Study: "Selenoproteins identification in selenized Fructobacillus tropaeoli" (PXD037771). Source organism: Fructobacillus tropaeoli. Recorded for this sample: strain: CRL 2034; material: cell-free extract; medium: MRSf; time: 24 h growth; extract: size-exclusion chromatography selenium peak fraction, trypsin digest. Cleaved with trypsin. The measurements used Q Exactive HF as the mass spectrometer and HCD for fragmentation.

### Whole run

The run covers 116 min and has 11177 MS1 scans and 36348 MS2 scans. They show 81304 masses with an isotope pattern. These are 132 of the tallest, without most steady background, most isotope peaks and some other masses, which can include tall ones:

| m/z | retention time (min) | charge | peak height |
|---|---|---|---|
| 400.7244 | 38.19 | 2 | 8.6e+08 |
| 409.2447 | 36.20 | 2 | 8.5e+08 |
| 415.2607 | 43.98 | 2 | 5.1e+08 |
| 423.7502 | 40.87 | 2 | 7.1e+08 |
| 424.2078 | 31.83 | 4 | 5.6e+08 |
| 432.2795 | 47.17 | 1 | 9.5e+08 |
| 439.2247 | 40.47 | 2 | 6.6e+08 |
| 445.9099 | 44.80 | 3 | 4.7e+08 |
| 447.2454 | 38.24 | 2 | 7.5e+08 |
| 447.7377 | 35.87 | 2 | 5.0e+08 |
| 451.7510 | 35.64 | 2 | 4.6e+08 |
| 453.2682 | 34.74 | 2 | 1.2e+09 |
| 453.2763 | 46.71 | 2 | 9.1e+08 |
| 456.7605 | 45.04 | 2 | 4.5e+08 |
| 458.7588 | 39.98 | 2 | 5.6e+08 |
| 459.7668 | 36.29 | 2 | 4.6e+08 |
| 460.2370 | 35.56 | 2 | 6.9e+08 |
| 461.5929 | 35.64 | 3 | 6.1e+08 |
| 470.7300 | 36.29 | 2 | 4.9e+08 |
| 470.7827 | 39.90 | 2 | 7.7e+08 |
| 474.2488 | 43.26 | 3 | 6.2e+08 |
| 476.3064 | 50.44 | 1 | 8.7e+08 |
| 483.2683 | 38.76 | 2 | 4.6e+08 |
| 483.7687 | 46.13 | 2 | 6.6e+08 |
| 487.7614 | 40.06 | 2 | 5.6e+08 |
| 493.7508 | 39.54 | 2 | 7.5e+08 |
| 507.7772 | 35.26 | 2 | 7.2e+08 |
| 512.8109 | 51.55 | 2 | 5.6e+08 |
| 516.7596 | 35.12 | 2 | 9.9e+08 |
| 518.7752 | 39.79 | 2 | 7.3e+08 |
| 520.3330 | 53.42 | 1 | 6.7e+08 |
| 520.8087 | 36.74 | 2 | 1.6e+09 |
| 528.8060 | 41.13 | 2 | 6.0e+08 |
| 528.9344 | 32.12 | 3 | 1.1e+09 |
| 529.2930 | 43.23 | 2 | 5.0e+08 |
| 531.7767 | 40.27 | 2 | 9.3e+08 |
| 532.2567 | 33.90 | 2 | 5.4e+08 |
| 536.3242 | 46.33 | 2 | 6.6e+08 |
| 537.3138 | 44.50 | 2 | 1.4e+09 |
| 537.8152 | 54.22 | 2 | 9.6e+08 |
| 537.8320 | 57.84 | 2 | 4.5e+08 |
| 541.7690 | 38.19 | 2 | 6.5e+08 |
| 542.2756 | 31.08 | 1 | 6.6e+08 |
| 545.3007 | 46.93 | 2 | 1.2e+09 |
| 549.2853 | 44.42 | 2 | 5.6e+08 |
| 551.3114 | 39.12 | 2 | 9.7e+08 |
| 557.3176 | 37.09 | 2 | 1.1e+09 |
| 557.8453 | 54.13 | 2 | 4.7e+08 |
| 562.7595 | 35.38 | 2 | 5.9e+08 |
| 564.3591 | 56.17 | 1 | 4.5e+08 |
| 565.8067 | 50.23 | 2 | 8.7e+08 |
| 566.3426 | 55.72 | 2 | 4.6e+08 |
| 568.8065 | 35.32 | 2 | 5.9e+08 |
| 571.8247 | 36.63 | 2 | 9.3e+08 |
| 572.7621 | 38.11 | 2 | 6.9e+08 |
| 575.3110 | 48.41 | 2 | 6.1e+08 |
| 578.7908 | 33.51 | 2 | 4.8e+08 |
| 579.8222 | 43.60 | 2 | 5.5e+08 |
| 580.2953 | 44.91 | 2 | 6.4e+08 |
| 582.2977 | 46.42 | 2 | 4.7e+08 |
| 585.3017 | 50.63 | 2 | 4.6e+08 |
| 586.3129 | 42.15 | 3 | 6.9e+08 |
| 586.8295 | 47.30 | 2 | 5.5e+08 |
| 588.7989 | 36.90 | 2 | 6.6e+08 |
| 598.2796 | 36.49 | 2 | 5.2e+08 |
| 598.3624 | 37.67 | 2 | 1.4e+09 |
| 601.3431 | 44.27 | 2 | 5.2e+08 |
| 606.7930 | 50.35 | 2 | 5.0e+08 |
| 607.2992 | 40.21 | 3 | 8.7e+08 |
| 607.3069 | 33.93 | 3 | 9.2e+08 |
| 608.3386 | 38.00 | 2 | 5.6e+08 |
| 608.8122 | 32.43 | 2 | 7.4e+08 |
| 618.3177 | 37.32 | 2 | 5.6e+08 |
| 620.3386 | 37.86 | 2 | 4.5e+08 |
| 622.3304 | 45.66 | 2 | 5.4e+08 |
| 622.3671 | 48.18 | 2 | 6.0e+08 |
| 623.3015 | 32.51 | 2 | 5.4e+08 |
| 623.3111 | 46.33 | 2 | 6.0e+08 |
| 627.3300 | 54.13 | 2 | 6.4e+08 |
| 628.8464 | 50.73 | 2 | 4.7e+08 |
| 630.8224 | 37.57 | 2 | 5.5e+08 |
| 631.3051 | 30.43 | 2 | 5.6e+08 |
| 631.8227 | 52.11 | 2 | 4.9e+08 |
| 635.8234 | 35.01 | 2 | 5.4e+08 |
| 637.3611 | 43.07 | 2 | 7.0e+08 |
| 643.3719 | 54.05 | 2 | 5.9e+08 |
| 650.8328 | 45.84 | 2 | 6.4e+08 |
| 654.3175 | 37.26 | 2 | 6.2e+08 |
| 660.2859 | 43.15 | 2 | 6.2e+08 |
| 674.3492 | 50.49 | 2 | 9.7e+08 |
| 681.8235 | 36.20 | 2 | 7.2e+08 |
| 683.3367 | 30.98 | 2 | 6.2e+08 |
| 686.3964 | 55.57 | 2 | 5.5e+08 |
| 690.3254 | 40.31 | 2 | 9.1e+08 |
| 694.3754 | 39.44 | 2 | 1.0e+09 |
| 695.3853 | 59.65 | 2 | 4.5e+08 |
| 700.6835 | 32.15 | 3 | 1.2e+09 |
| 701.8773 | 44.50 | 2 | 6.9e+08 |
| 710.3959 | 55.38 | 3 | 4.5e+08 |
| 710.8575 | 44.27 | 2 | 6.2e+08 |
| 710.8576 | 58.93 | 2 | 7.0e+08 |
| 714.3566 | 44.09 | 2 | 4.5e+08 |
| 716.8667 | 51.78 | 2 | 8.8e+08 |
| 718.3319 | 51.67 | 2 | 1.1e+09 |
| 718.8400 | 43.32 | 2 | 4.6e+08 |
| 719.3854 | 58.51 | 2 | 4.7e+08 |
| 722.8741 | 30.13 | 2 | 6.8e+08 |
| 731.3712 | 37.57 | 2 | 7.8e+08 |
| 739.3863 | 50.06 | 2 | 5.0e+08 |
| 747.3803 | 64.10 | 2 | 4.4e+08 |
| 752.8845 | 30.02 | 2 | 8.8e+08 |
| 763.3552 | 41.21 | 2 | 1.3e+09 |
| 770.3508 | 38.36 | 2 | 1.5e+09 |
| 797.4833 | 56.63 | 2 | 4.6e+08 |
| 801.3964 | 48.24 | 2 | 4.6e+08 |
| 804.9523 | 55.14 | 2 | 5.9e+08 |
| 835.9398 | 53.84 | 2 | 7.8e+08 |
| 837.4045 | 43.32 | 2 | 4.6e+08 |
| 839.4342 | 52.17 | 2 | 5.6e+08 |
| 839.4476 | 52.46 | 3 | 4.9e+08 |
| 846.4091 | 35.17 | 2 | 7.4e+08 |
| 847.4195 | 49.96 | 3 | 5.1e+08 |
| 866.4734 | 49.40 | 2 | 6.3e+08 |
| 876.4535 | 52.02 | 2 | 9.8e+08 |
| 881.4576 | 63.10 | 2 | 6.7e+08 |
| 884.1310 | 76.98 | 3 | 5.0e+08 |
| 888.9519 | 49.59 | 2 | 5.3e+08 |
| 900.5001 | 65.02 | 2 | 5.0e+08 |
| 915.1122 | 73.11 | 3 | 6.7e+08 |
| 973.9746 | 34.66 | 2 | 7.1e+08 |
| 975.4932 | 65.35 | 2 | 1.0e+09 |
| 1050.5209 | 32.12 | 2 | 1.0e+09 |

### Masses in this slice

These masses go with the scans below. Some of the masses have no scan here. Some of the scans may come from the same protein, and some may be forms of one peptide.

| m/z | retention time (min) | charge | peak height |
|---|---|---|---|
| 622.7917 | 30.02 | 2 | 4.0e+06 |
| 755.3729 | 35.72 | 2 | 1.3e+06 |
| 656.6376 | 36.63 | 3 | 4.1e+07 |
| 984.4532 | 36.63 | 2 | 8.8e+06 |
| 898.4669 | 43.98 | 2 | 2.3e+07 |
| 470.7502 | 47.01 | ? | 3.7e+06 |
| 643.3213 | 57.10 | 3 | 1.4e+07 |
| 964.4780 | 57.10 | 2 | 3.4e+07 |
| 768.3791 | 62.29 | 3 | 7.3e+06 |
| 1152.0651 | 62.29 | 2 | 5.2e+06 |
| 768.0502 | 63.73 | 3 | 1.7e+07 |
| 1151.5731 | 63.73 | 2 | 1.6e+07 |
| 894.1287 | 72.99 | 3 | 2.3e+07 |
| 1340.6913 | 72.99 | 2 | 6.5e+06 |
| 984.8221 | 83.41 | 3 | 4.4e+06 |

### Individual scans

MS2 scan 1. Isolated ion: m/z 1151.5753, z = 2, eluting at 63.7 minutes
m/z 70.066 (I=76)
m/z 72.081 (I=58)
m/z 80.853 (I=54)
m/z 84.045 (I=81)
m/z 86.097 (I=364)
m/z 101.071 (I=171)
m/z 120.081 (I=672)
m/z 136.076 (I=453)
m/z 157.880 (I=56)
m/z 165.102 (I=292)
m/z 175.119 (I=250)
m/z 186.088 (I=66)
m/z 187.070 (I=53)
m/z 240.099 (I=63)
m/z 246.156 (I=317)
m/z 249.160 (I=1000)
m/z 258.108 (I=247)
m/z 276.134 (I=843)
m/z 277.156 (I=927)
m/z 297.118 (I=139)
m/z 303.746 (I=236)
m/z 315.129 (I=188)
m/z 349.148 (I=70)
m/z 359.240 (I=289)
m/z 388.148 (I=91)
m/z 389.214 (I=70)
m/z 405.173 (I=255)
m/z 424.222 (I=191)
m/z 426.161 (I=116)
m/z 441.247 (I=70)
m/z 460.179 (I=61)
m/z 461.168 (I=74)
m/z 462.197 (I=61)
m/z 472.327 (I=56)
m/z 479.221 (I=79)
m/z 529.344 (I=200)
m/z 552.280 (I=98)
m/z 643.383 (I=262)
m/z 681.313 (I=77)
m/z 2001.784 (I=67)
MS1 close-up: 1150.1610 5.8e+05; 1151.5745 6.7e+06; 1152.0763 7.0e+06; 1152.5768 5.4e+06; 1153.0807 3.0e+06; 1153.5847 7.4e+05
Best hit: YIFQEGQYLDSDTVNGLLAR
Match confidence: 99%
Fragment ions: [(249.16, "a_2"), (277.16, "b_2"), (276.13, "int. FQ"), (120.08, "immonium F"), (136.08, "immonium Y"), (86.10, "immonium L/I"), (246.16, "y_2"), (359.24, "y_3"), (643.38, "y_6"), (405.17, "int. FQE"), (175.12, "y_1"), (258.11, "int. QE"), (529.34, "y_5"), (424.22, "b_3"), (315.13, "int. QEG"), (101.07, "immonium Q"), (297.12, "int. QEG-H2O"), (552.28, "b_4"), (84.05, "immonium E-H2O"), (681.31, "b_5"), (349.15, "int. GQY"), (186.09, "int. GQ"), (240.10, "int. QE-H2O"), (462.20, "int. FQEG"), (72.08, "immonium V"), (472.33, "y_4"), (187.07, "int. EG")]

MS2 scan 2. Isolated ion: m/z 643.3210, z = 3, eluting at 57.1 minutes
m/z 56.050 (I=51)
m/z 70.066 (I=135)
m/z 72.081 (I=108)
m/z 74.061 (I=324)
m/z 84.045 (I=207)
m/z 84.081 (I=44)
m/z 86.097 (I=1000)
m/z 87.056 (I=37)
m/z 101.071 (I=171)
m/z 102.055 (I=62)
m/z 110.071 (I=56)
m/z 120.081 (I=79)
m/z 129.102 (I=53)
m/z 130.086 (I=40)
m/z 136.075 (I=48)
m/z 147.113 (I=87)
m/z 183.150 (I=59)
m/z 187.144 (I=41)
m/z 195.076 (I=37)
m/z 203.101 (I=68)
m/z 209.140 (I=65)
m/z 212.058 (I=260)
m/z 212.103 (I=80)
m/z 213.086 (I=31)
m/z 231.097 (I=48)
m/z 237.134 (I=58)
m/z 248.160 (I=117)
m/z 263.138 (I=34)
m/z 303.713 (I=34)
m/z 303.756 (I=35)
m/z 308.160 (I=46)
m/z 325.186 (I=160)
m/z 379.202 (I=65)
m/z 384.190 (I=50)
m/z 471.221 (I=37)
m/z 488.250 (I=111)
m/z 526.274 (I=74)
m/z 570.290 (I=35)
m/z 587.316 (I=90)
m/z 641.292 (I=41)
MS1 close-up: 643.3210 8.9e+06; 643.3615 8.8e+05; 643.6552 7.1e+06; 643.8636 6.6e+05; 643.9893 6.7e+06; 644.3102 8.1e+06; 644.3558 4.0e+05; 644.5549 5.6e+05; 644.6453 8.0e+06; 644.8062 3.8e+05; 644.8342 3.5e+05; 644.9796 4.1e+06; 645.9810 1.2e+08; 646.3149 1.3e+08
Best hit: NPIYVQTLTEQDFMTK
Match confidence: 99%
Fragment ions: [(86.10, "immonium L/I"), (74.06, "y_1^2"), (84.05, "immonium E-H2O"), (101.07, "immonium Q"), (325.19, "b_3"), (70.07, "immonium P"), (248.16, "y_2"), (488.25, "b_4"), (72.08, "immonium V"), (587.32, "b_5"), (147.11, "y_1"), (212.10, "b_2"), (120.08, "immonium F"), (526.27, "y_4"), (203.10, "int. TE-CO"), (379.20, "y_3"), (102.06, "immonium E"), (129.10, "y_1-H2O"), (136.08, "immonium Y"), (231.10, "int. TE"), (308.16, "b_3-NH3"), (84.08, "immonium K-NH3"), (641.29, "y_5"), (130.09, "y_1-NH3"), (471.22, "b_4-NH3"), (195.08, "b_2-NH3"), (87.06, "a_1"), (570.29, "b_5-NH3"), (263.14, "int. YV"), (213.09, "int. TE-H2O")]

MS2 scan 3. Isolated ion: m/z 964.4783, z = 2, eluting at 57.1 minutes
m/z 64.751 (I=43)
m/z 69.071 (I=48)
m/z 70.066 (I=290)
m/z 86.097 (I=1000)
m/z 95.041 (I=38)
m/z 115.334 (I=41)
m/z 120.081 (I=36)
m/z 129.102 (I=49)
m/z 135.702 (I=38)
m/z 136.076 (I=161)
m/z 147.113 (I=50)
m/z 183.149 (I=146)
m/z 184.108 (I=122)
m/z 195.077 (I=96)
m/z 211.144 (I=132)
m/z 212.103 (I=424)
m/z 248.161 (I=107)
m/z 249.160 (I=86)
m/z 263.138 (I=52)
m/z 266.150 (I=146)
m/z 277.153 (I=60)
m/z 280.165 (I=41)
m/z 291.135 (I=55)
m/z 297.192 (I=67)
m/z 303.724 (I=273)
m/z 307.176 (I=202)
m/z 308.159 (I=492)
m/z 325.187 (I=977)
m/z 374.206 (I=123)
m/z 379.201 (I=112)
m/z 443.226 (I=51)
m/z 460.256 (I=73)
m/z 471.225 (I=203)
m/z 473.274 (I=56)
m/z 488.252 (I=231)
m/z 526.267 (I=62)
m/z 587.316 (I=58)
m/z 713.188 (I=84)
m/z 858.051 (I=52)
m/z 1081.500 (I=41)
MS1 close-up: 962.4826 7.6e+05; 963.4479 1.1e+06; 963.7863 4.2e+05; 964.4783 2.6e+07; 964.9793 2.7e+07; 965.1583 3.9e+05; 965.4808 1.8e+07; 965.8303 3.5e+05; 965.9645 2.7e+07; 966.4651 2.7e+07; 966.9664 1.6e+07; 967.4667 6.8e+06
Same neutral mass as scan 2, at another charge and at about the same time. The peaks in common include scan 2's b_2, b_3, b_4, b_5, y_1, y_2, y_3 and y_4.
Best hit: NPIYVQTLTEQDFMTK
Match confidence: 99%
Fragment ions: [(86.10, "immonium L/I"), (325.19, "b_3"), (308.16, "b_3-NH3"), (212.10, "b_2"), (70.07, "immonium P"), (488.25, "b_4"), (471.23, "b_4-NH3"), (307.18, "b_3-H2O"), (136.08, "immonium Y"), (183.15, "int. PI-CO"), (211.14, "int. PI"), (374.21, "int. PIY"), (184.11, "a_2"), (379.20, "y_3"), (248.16, "y_2"), (195.08, "b_2-NH3"), (249.16, "int. IY-CO"), (460.26, "a_4"), (297.19, "a_3"), (526.27, "y_4"), (277.15, "int. IY"), (587.32, "b_5"), (473.27, "int. PIYV"), (263.14, "int. YV"), (147.11, "y_1"), (129.10, "y_1-H2O"), (120.08, "immonium F")]

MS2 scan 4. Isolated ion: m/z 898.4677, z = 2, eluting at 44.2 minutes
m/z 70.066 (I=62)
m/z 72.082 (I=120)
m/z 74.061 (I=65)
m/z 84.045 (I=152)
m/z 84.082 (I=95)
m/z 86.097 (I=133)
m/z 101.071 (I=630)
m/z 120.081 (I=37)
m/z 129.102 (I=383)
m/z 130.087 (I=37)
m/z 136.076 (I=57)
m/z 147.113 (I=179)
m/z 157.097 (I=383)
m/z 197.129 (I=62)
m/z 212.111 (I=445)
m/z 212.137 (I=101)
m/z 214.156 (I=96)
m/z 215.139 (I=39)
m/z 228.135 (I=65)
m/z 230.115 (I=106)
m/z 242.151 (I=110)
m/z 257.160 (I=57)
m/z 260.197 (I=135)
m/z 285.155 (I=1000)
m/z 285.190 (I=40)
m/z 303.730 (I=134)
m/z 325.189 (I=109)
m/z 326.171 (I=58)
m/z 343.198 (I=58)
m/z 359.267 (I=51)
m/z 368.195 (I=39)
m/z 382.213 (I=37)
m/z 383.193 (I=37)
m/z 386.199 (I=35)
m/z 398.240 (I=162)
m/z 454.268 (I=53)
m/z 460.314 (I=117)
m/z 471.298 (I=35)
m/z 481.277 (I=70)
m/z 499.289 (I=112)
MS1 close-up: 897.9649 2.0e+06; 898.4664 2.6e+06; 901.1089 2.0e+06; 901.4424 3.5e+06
Best hit: GVQLTQSSAGDYQTVIK isolated at M+1
Match confidence: 99%
Fragment ions: [(285.16, "b_3"), (101.07, "immonium Q"), (157.10, "b_2"), (129.10, "a_2"), (147.11, "y_1"), (398.24, "b_4"), (84.05, "immonium Q-NH3"), (260.20, "y_2"), (86.10, "immonium L/I"), (72.08, "immonium V"), (460.31, "y_4"), (499.29, "b_5"), (242.15, "int. QL"), (325.19, "int. QLT-H2O"), (230.12, "int. TQ"), (214.16, "int. QL-CO"), (84.08, "immonium K-NH3"), (481.28, "b_5-H2O"), (74.06, "immonium T"), (228.14, "int. VQ"), (197.13, "int. LT-H2O"), (343.20, "int. QLT"), (257.16, "a_3"), (136.08, "immonium Y"), (359.27, "y_3"), (215.14, "int. LT"), (130.09, "y_1-NH3")]

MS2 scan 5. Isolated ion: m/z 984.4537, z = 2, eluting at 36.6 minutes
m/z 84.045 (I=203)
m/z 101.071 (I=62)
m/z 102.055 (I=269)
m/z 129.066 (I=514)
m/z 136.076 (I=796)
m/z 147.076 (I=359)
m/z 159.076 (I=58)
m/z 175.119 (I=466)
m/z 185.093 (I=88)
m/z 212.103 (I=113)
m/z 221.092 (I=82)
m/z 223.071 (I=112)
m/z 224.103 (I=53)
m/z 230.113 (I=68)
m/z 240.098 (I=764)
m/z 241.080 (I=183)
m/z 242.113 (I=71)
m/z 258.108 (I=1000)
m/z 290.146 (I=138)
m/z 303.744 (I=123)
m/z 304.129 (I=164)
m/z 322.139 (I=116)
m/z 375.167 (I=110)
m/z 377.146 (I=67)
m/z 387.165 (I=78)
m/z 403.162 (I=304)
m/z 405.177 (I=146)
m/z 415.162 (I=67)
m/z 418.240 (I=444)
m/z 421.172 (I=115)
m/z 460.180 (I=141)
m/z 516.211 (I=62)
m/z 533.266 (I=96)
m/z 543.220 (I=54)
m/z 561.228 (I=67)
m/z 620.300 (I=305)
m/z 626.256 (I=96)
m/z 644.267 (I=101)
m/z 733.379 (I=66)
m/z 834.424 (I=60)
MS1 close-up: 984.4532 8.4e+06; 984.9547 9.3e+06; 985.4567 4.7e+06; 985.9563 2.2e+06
Best hit: EQYGTTYYQTISDKDR
Match confidence: 99%
Fragment ions: [(258.11, "b_2"), (136.08, "immonium Y"), (240.10, "b_2-H2O"), (175.12, "y_1"), (418.24, "y_3"), (620.30, "y_5"), (403.16, "b_3-H2O"), (102.06, "a_1"), (84.05, "immonium E-H2O"), (241.08, "b_2-NH3"), (304.13, "int. YGT-H2O"), (460.18, "b_4-H2O"), (290.15, "y_2"), (322.14, "int. YGT"), (421.17, "b_3"), (533.27, "y_4"), (221.09, "int. YG"), (230.11, "a_2"), (561.23, "b_5-H2O"), (733.38, "y_6"), (101.07, "immonium Q"), (834.42, "y_7"), (159.08, "int. GT")]

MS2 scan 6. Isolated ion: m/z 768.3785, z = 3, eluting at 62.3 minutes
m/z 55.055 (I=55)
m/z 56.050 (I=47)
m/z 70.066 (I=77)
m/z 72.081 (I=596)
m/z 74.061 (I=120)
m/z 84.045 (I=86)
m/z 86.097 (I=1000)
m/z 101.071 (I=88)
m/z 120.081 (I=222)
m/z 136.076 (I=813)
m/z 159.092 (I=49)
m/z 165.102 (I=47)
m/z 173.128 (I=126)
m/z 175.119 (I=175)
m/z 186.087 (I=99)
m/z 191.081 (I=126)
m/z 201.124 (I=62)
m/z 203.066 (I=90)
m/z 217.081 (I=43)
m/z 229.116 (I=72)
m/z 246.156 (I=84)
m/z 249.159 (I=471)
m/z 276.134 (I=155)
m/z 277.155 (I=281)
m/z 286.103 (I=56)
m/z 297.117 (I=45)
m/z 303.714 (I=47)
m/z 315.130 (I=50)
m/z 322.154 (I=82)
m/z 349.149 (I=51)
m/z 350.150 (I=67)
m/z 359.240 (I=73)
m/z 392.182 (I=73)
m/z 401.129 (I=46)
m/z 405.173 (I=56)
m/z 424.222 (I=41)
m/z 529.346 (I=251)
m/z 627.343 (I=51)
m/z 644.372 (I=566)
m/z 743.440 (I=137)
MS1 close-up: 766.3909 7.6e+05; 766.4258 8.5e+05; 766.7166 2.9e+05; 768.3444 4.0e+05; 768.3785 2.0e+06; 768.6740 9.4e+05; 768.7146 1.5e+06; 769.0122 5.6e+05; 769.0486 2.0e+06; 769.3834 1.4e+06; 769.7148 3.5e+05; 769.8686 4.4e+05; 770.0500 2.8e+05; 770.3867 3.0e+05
Against scan 1, the neutral mass is about 0.98 Da heavier. Recurring here: that scan's b_2, b_3, y_1, y_2, y_3 and y_5. Moved by the same mass: scan 1's y_6 to 644.37.
Best hit: YIFQEGQYLDSDTVN[Deamidated]GLLAR
Match confidence: 90%
Fragment ions: [(86.10, "immonium L/I"), (136.08, "immonium Y"), (72.08, "immonium V"), (644.37, "y_6"), (249.16, "a_2"), (277.16, "b_2"), (529.35, "y_5"), (120.08, "immonium F"), (175.12, "y_1"), (276.13, "int. FQ"), (743.44, "y_7"), (173.13, "int. TV-CO"), (74.06, "immonium T"), (186.09, "int. GQ"), (203.07, "int. DS"), (101.07, "immonium Q"), (84.05, "immonium E-H2O"), (246.16, "y_2"), (359.24, "y_3"), (392.18, "int. YLD"), (229.12, "int. LD"), (201.12, "int. TV"), (349.15, "int. GQY"), (627.34, "y_6-NH3"), (315.13, "int. QEG"), (297.12, "int. QEG-H2O"), (217.08, "int. DT"), (424.22, "b_3")]

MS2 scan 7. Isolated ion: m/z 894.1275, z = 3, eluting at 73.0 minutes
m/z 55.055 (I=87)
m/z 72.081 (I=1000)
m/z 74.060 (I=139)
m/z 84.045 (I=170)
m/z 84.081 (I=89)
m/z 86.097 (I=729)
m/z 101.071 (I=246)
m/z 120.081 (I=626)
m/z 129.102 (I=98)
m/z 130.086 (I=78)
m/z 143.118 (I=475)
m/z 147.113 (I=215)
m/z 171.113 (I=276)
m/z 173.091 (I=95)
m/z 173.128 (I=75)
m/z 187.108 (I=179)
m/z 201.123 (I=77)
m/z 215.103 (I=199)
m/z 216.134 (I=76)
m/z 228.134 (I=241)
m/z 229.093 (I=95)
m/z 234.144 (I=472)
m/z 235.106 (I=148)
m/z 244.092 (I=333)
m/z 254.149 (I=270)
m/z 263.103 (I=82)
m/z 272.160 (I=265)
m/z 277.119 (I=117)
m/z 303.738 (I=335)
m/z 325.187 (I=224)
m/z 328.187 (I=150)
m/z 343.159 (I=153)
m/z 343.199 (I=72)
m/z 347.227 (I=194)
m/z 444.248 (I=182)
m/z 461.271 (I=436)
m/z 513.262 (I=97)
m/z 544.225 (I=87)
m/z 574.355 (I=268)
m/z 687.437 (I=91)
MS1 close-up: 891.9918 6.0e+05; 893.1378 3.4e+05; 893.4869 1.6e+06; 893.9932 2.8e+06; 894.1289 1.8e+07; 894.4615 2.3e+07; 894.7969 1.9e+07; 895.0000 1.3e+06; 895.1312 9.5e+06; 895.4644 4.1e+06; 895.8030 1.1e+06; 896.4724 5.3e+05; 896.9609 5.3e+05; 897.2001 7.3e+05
Best hit: GITATSLNNSLDVQDFETSLLNLSK
Match confidence: 90%
Fragment ions: [(72.08, "immonium V"), (86.10, "immonium L/I"), (120.08, "immonium F"), (143.12, "a_2"), (234.14, "y_2"), (461.27, "y_4"), (244.09, "int. QD"), (171.11, "b_2"), (254.15, "b_3-H2O"), (574.36, "y_5"), (272.16, "b_3"), (101.07, "immonium Q"), (228.13, "int. LN"), (325.19, "b_4-H2O"), (147.11, "y_1"), (215.10, "int. DV"), (347.23, "y_3"), (444.25, "b_5"), (187.11, "int. DV-CO"), (84.05, "immonium E-H2O"), (343.16, "int. DVQ"), (328.19, "int. LDV"), (235.11, "int. DF-CO"), (74.06, "y_1^2"), (277.12, "int. FE"), (129.10, "y_1-H2O"), (513.26, "b_6-H2O"), (229.09, "int. NN"), (173.09, "int. TA"), (687.44, "y_6"), (84.08, "immonium K-NH3"), (263.10, "int. DF"), (130.09, "y_1-NH3"), (201.12, "int. SL"), (216.13, "y_2-H2O"), (173.13, "int. SL-CO"), (343.20, "b_4")]

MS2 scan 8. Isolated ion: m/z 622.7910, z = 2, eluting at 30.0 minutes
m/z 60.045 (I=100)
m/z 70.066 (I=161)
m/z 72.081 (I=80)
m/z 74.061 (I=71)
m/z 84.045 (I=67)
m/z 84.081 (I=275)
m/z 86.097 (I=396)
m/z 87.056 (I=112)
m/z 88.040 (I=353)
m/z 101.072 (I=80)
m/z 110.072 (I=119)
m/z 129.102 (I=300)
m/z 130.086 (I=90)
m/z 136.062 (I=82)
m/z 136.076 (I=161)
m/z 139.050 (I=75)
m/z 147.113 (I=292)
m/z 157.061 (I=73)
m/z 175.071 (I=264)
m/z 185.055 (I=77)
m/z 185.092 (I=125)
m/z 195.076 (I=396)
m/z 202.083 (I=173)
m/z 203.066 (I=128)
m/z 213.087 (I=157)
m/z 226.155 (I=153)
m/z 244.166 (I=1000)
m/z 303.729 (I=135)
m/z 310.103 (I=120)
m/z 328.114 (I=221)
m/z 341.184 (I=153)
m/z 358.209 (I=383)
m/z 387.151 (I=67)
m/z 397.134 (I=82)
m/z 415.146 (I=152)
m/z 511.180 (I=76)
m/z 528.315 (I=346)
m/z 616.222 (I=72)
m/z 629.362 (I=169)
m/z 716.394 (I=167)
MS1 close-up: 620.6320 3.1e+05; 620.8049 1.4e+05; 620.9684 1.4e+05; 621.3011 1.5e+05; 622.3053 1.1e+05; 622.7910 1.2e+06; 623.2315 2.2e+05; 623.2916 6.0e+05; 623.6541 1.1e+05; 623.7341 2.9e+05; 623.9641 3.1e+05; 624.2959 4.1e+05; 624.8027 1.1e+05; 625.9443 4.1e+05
Best hit: [Gln->pyro-Glu]-QTDSNSTGLNPK
Match confidence: 99%
Fragment ions: [(244.17, "y_2"), (86.10, "immonium L/I"), (195.08, "b_2-H2O"), (358.21, "y_3"), (88.04, "immonium D"), (528.32, "y_5"), (129.10, "y_1-H2O"), (147.11, "y_1"), (84.08, "immonium K-NH3"), (175.07, "int. DS-CO"), (328.11, "b_3"), (202.08, "int. SN"), (629.36, "y_6"), (716.39, "y_7"), (70.07, "immonium P"), (213.09, "b_2"), (341.18, "y_3-NH3"), (226.16, "y_2-H2O"), (415.15, "b_4"), (203.07, "int. DS"), (185.09, "a_2"), (310.10, "b_3-H2O"), (87.06, "immonium N"), (60.05, "immonium S"), (130.09, "y_1-NH3"), (397.13, "b_4-H2O"), (101.07, "immonium Q"), (185.06, "int. DS-H2O"), (511.18, "b_5-H2O"), (616.22, "b_6"), (74.06, "immonium T"), (387.15, "a_4"), (84.05, "a_1")]

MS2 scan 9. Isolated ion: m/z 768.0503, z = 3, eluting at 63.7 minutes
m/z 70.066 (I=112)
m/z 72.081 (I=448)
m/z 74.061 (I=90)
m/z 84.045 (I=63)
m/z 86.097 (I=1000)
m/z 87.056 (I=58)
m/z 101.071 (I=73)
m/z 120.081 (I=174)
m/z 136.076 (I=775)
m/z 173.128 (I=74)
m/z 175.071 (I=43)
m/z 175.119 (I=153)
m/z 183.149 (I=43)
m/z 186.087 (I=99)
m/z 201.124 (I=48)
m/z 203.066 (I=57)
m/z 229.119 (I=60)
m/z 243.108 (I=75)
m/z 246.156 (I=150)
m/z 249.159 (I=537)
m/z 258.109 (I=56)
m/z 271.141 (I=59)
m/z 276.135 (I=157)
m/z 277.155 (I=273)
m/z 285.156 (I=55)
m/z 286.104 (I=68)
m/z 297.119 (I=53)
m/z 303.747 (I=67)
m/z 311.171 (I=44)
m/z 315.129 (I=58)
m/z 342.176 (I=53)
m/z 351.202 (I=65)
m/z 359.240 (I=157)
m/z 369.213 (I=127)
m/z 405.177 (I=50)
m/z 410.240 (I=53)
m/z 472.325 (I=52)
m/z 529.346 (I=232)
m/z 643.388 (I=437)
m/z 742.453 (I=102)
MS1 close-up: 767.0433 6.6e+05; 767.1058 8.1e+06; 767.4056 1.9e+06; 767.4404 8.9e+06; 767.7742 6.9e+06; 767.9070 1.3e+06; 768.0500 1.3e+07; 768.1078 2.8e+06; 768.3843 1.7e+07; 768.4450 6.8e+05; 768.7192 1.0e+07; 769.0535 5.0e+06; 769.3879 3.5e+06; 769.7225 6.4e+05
Same neutral mass as scan 1, at another charge and at about the same time. Recurring here: that scan's b_2, y_1, y_2, y_3, y_4, y_5 and y_6.
Best hit: YIFQEGQYLDSDTVNGLLAR
Match confidence: 90%
Fragment ions: [(86.10, "immonium L/I"), (136.08, "immonium Y"), (249.16, "a_2"), (72.08, "immonium V"), (643.39, "y_6"), (277.16, "b_2"), (529.35, "y_5"), (120.08, "immonium F"), (359.24, "y_3"), (276.14, "int. FQ"), (175.12, "y_1"), (246.16, "y_2"), (742.45, "y_7"), (186.09, "int. GQ"), (74.06, "immonium T"), (173.13, "int. TV-CO"), (101.07, "immonium Q"), (84.05, "immonium E-H2O"), (229.12, "int. LD"), (271.14, "int. VNG"), (315.13, "int. QEG"), (87.06, "immonium N"), (203.07, "int. DS"), (258.11, "int. QE"), (285.16, "int. NGL"), (297.12, "int. QEG-H2O"), (472.33, "y_4"), (405.18, "int. FQE"), (201.12, "int. TV"), (175.07, "int. DS-CO")]

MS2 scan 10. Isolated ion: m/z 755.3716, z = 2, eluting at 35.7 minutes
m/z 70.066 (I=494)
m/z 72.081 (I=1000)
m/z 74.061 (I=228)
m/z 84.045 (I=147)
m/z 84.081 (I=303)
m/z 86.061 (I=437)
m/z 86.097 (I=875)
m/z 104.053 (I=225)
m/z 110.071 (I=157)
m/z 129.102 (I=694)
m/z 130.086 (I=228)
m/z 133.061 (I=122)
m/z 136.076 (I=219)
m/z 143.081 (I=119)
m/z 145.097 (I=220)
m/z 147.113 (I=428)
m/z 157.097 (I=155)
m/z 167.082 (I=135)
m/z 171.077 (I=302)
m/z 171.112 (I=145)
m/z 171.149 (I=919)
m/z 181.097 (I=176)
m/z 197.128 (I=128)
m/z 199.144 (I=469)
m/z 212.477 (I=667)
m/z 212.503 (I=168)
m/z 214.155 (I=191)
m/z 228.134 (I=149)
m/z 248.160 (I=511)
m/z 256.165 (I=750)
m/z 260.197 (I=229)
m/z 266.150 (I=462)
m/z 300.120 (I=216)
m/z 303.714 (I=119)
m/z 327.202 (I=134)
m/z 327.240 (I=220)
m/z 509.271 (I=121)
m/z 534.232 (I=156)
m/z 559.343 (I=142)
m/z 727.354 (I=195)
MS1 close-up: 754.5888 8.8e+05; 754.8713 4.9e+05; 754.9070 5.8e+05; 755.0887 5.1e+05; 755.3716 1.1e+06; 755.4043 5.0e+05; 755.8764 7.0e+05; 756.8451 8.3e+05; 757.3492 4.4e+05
Best hit: VVGVAMNSQDAYQK
Match confidence: 45%
Fragment ions: [(72.08, "immonium V"), (171.15, "a_2"), (256.17, "b_3"), (129.10, "y_1-H2O"), (199.14, "b_2"), (147.11, "y_1"), (84.08, "immonium K-NH3"), (130.09, "y_1-NH3"), (104.05, "immonium M"), (136.08, "immonium Y"), (534.23, "y_9-NH3^2"), (228.13, "int. GVA"), (84.05, "immonium Q-NH3"), (327.20, "int. VGVA"), (509.27, "y_4")]

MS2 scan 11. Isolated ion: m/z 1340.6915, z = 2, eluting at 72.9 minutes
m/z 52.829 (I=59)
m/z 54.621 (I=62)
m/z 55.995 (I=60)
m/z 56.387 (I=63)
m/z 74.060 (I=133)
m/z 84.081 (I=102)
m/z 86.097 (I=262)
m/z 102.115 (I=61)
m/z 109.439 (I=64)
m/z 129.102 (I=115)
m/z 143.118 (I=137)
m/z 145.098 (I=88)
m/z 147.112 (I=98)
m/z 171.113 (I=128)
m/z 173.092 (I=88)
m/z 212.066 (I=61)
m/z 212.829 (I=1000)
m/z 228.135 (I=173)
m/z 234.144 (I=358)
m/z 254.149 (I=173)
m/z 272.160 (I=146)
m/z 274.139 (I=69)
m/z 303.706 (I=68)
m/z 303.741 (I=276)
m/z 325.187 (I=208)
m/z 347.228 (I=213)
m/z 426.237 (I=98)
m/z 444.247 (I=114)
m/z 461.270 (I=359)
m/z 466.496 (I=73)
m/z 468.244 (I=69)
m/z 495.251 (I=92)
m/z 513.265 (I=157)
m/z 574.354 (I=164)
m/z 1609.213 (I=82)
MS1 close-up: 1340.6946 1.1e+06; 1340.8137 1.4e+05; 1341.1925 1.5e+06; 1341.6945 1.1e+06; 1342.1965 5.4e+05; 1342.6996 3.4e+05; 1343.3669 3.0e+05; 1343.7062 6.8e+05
The same neutral mass as scan 7, at another charge and at about the same time. The peaks in common include that scan's b_2, b_3, b_5, y_1, y_2, y_3, y_4 and y_5.
Best hit: GITATSLNNSLDVQDFETSLLNLSK
Match confidence: 90%
Fragment ions: [(461.27, "y_4"), (234.14, "y_2"), (86.10, "immonium L/I"), (347.23, "y_3"), (325.19, "b_4-H2O"), (254.15, "b_3-H2O"), (228.14, "int. LN"), (574.35, "y_5"), (513.27, "b_6-H2O"), (272.16, "b_3"), (143.12, "a_2"), (74.06, "immonium T"), (171.11, "b_2"), (129.10, "y_1-H2O"), (444.25, "b_5"), (84.08, "immonium K-NH3"), (426.24, "b_5-H2O"), (147.11, "y_1"), (173.09, "int. TA"), (145.10, "int. TA-CO"), (274.14, "int. TAT")]

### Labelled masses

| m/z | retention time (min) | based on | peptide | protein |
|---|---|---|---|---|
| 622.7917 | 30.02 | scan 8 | [Gln->pyro-Glu]-QTDSNSTGLNPK | Uncharacterized conserved protein involved in sex pheromone biosynthesis (CamS) (A0ABM9MYY1) |
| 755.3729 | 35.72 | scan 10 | VVGVAMNSQDAYQK (only a guess) | Uncharacterized conserved protein involved in sex pheromone biosynthesis (CamS) (A0ABM9MYY1), if the peptide is right |
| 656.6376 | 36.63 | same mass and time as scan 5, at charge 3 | EQYGTTYYQTISDKDR | Uncharacterized conserved protein involved in sex pheromone biosynthesis (CamS) (A0ABM9MYY1) |
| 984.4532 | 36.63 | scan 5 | EQYGTTYYQTISDKDR | Uncharacterized conserved protein involved in sex pheromone biosynthesis (CamS) (A0ABM9MYY1) |
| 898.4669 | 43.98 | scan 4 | GVQLTQSSAGDYQTVIK isolated at M+1 | Uncharacterized conserved protein involved in sex pheromone biosynthesis (CamS) (A0ABM9MYY1) |
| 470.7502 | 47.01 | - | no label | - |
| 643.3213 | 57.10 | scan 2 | NPIYVQTLTEQDFMTK | Uncharacterized conserved protein involved in sex pheromone biosynthesis (CamS) (A0ABM9MYY1) |
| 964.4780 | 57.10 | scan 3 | NPIYVQTLTEQDFMTK | Uncharacterized conserved protein involved in sex pheromone biosynthesis (CamS) (A0ABM9MYY1) |
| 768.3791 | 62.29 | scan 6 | YIFQEGQYLDSDTVN[Deamidated]GLLAR | Uncharacterized conserved protein involved in sex pheromone biosynthesis (CamS) (A0ABM9MYY1) |
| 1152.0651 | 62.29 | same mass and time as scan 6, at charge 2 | YIFQEGQYLDSDTVN[Deamidated]GLLAR | Uncharacterized conserved protein involved in sex pheromone biosynthesis (CamS) (A0ABM9MYY1) |
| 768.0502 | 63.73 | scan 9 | YIFQEGQYLDSDTVNGLLAR | Uncharacterized conserved protein involved in sex pheromone biosynthesis (CamS) (A0ABM9MYY1) |
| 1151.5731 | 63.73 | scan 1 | YIFQEGQYLDSDTVNGLLAR | Uncharacterized conserved protein involved in sex pheromone biosynthesis (CamS) (A0ABM9MYY1) |
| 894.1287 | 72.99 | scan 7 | GITATSLNNSLDVQDFETSLLNLSK | Uncharacterized conserved protein involved in sex pheromone biosynthesis (CamS) (A0ABM9MYY1) |
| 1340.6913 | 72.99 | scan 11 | GITATSLNNSLDVQDFETSLLNLSK | Uncharacterized conserved protein involved in sex pheromone biosynthesis (CamS) (A0ABM9MYY1) |
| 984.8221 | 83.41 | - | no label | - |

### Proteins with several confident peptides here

- Scans 1, 2, 3, 4, 5, 6, 7, 8, 9 and 11: 6 peptides of Uncharacterized conserved protein involved in sex pheromone biosynthesis (CamS) (R53137_KAKDMLNK_01254, A0ABM9MYY1). These scans cover residues 42-58, 69-93, 101-132, 142-157 and 182-197 of its 381 residues. Scan 10 may belong here too.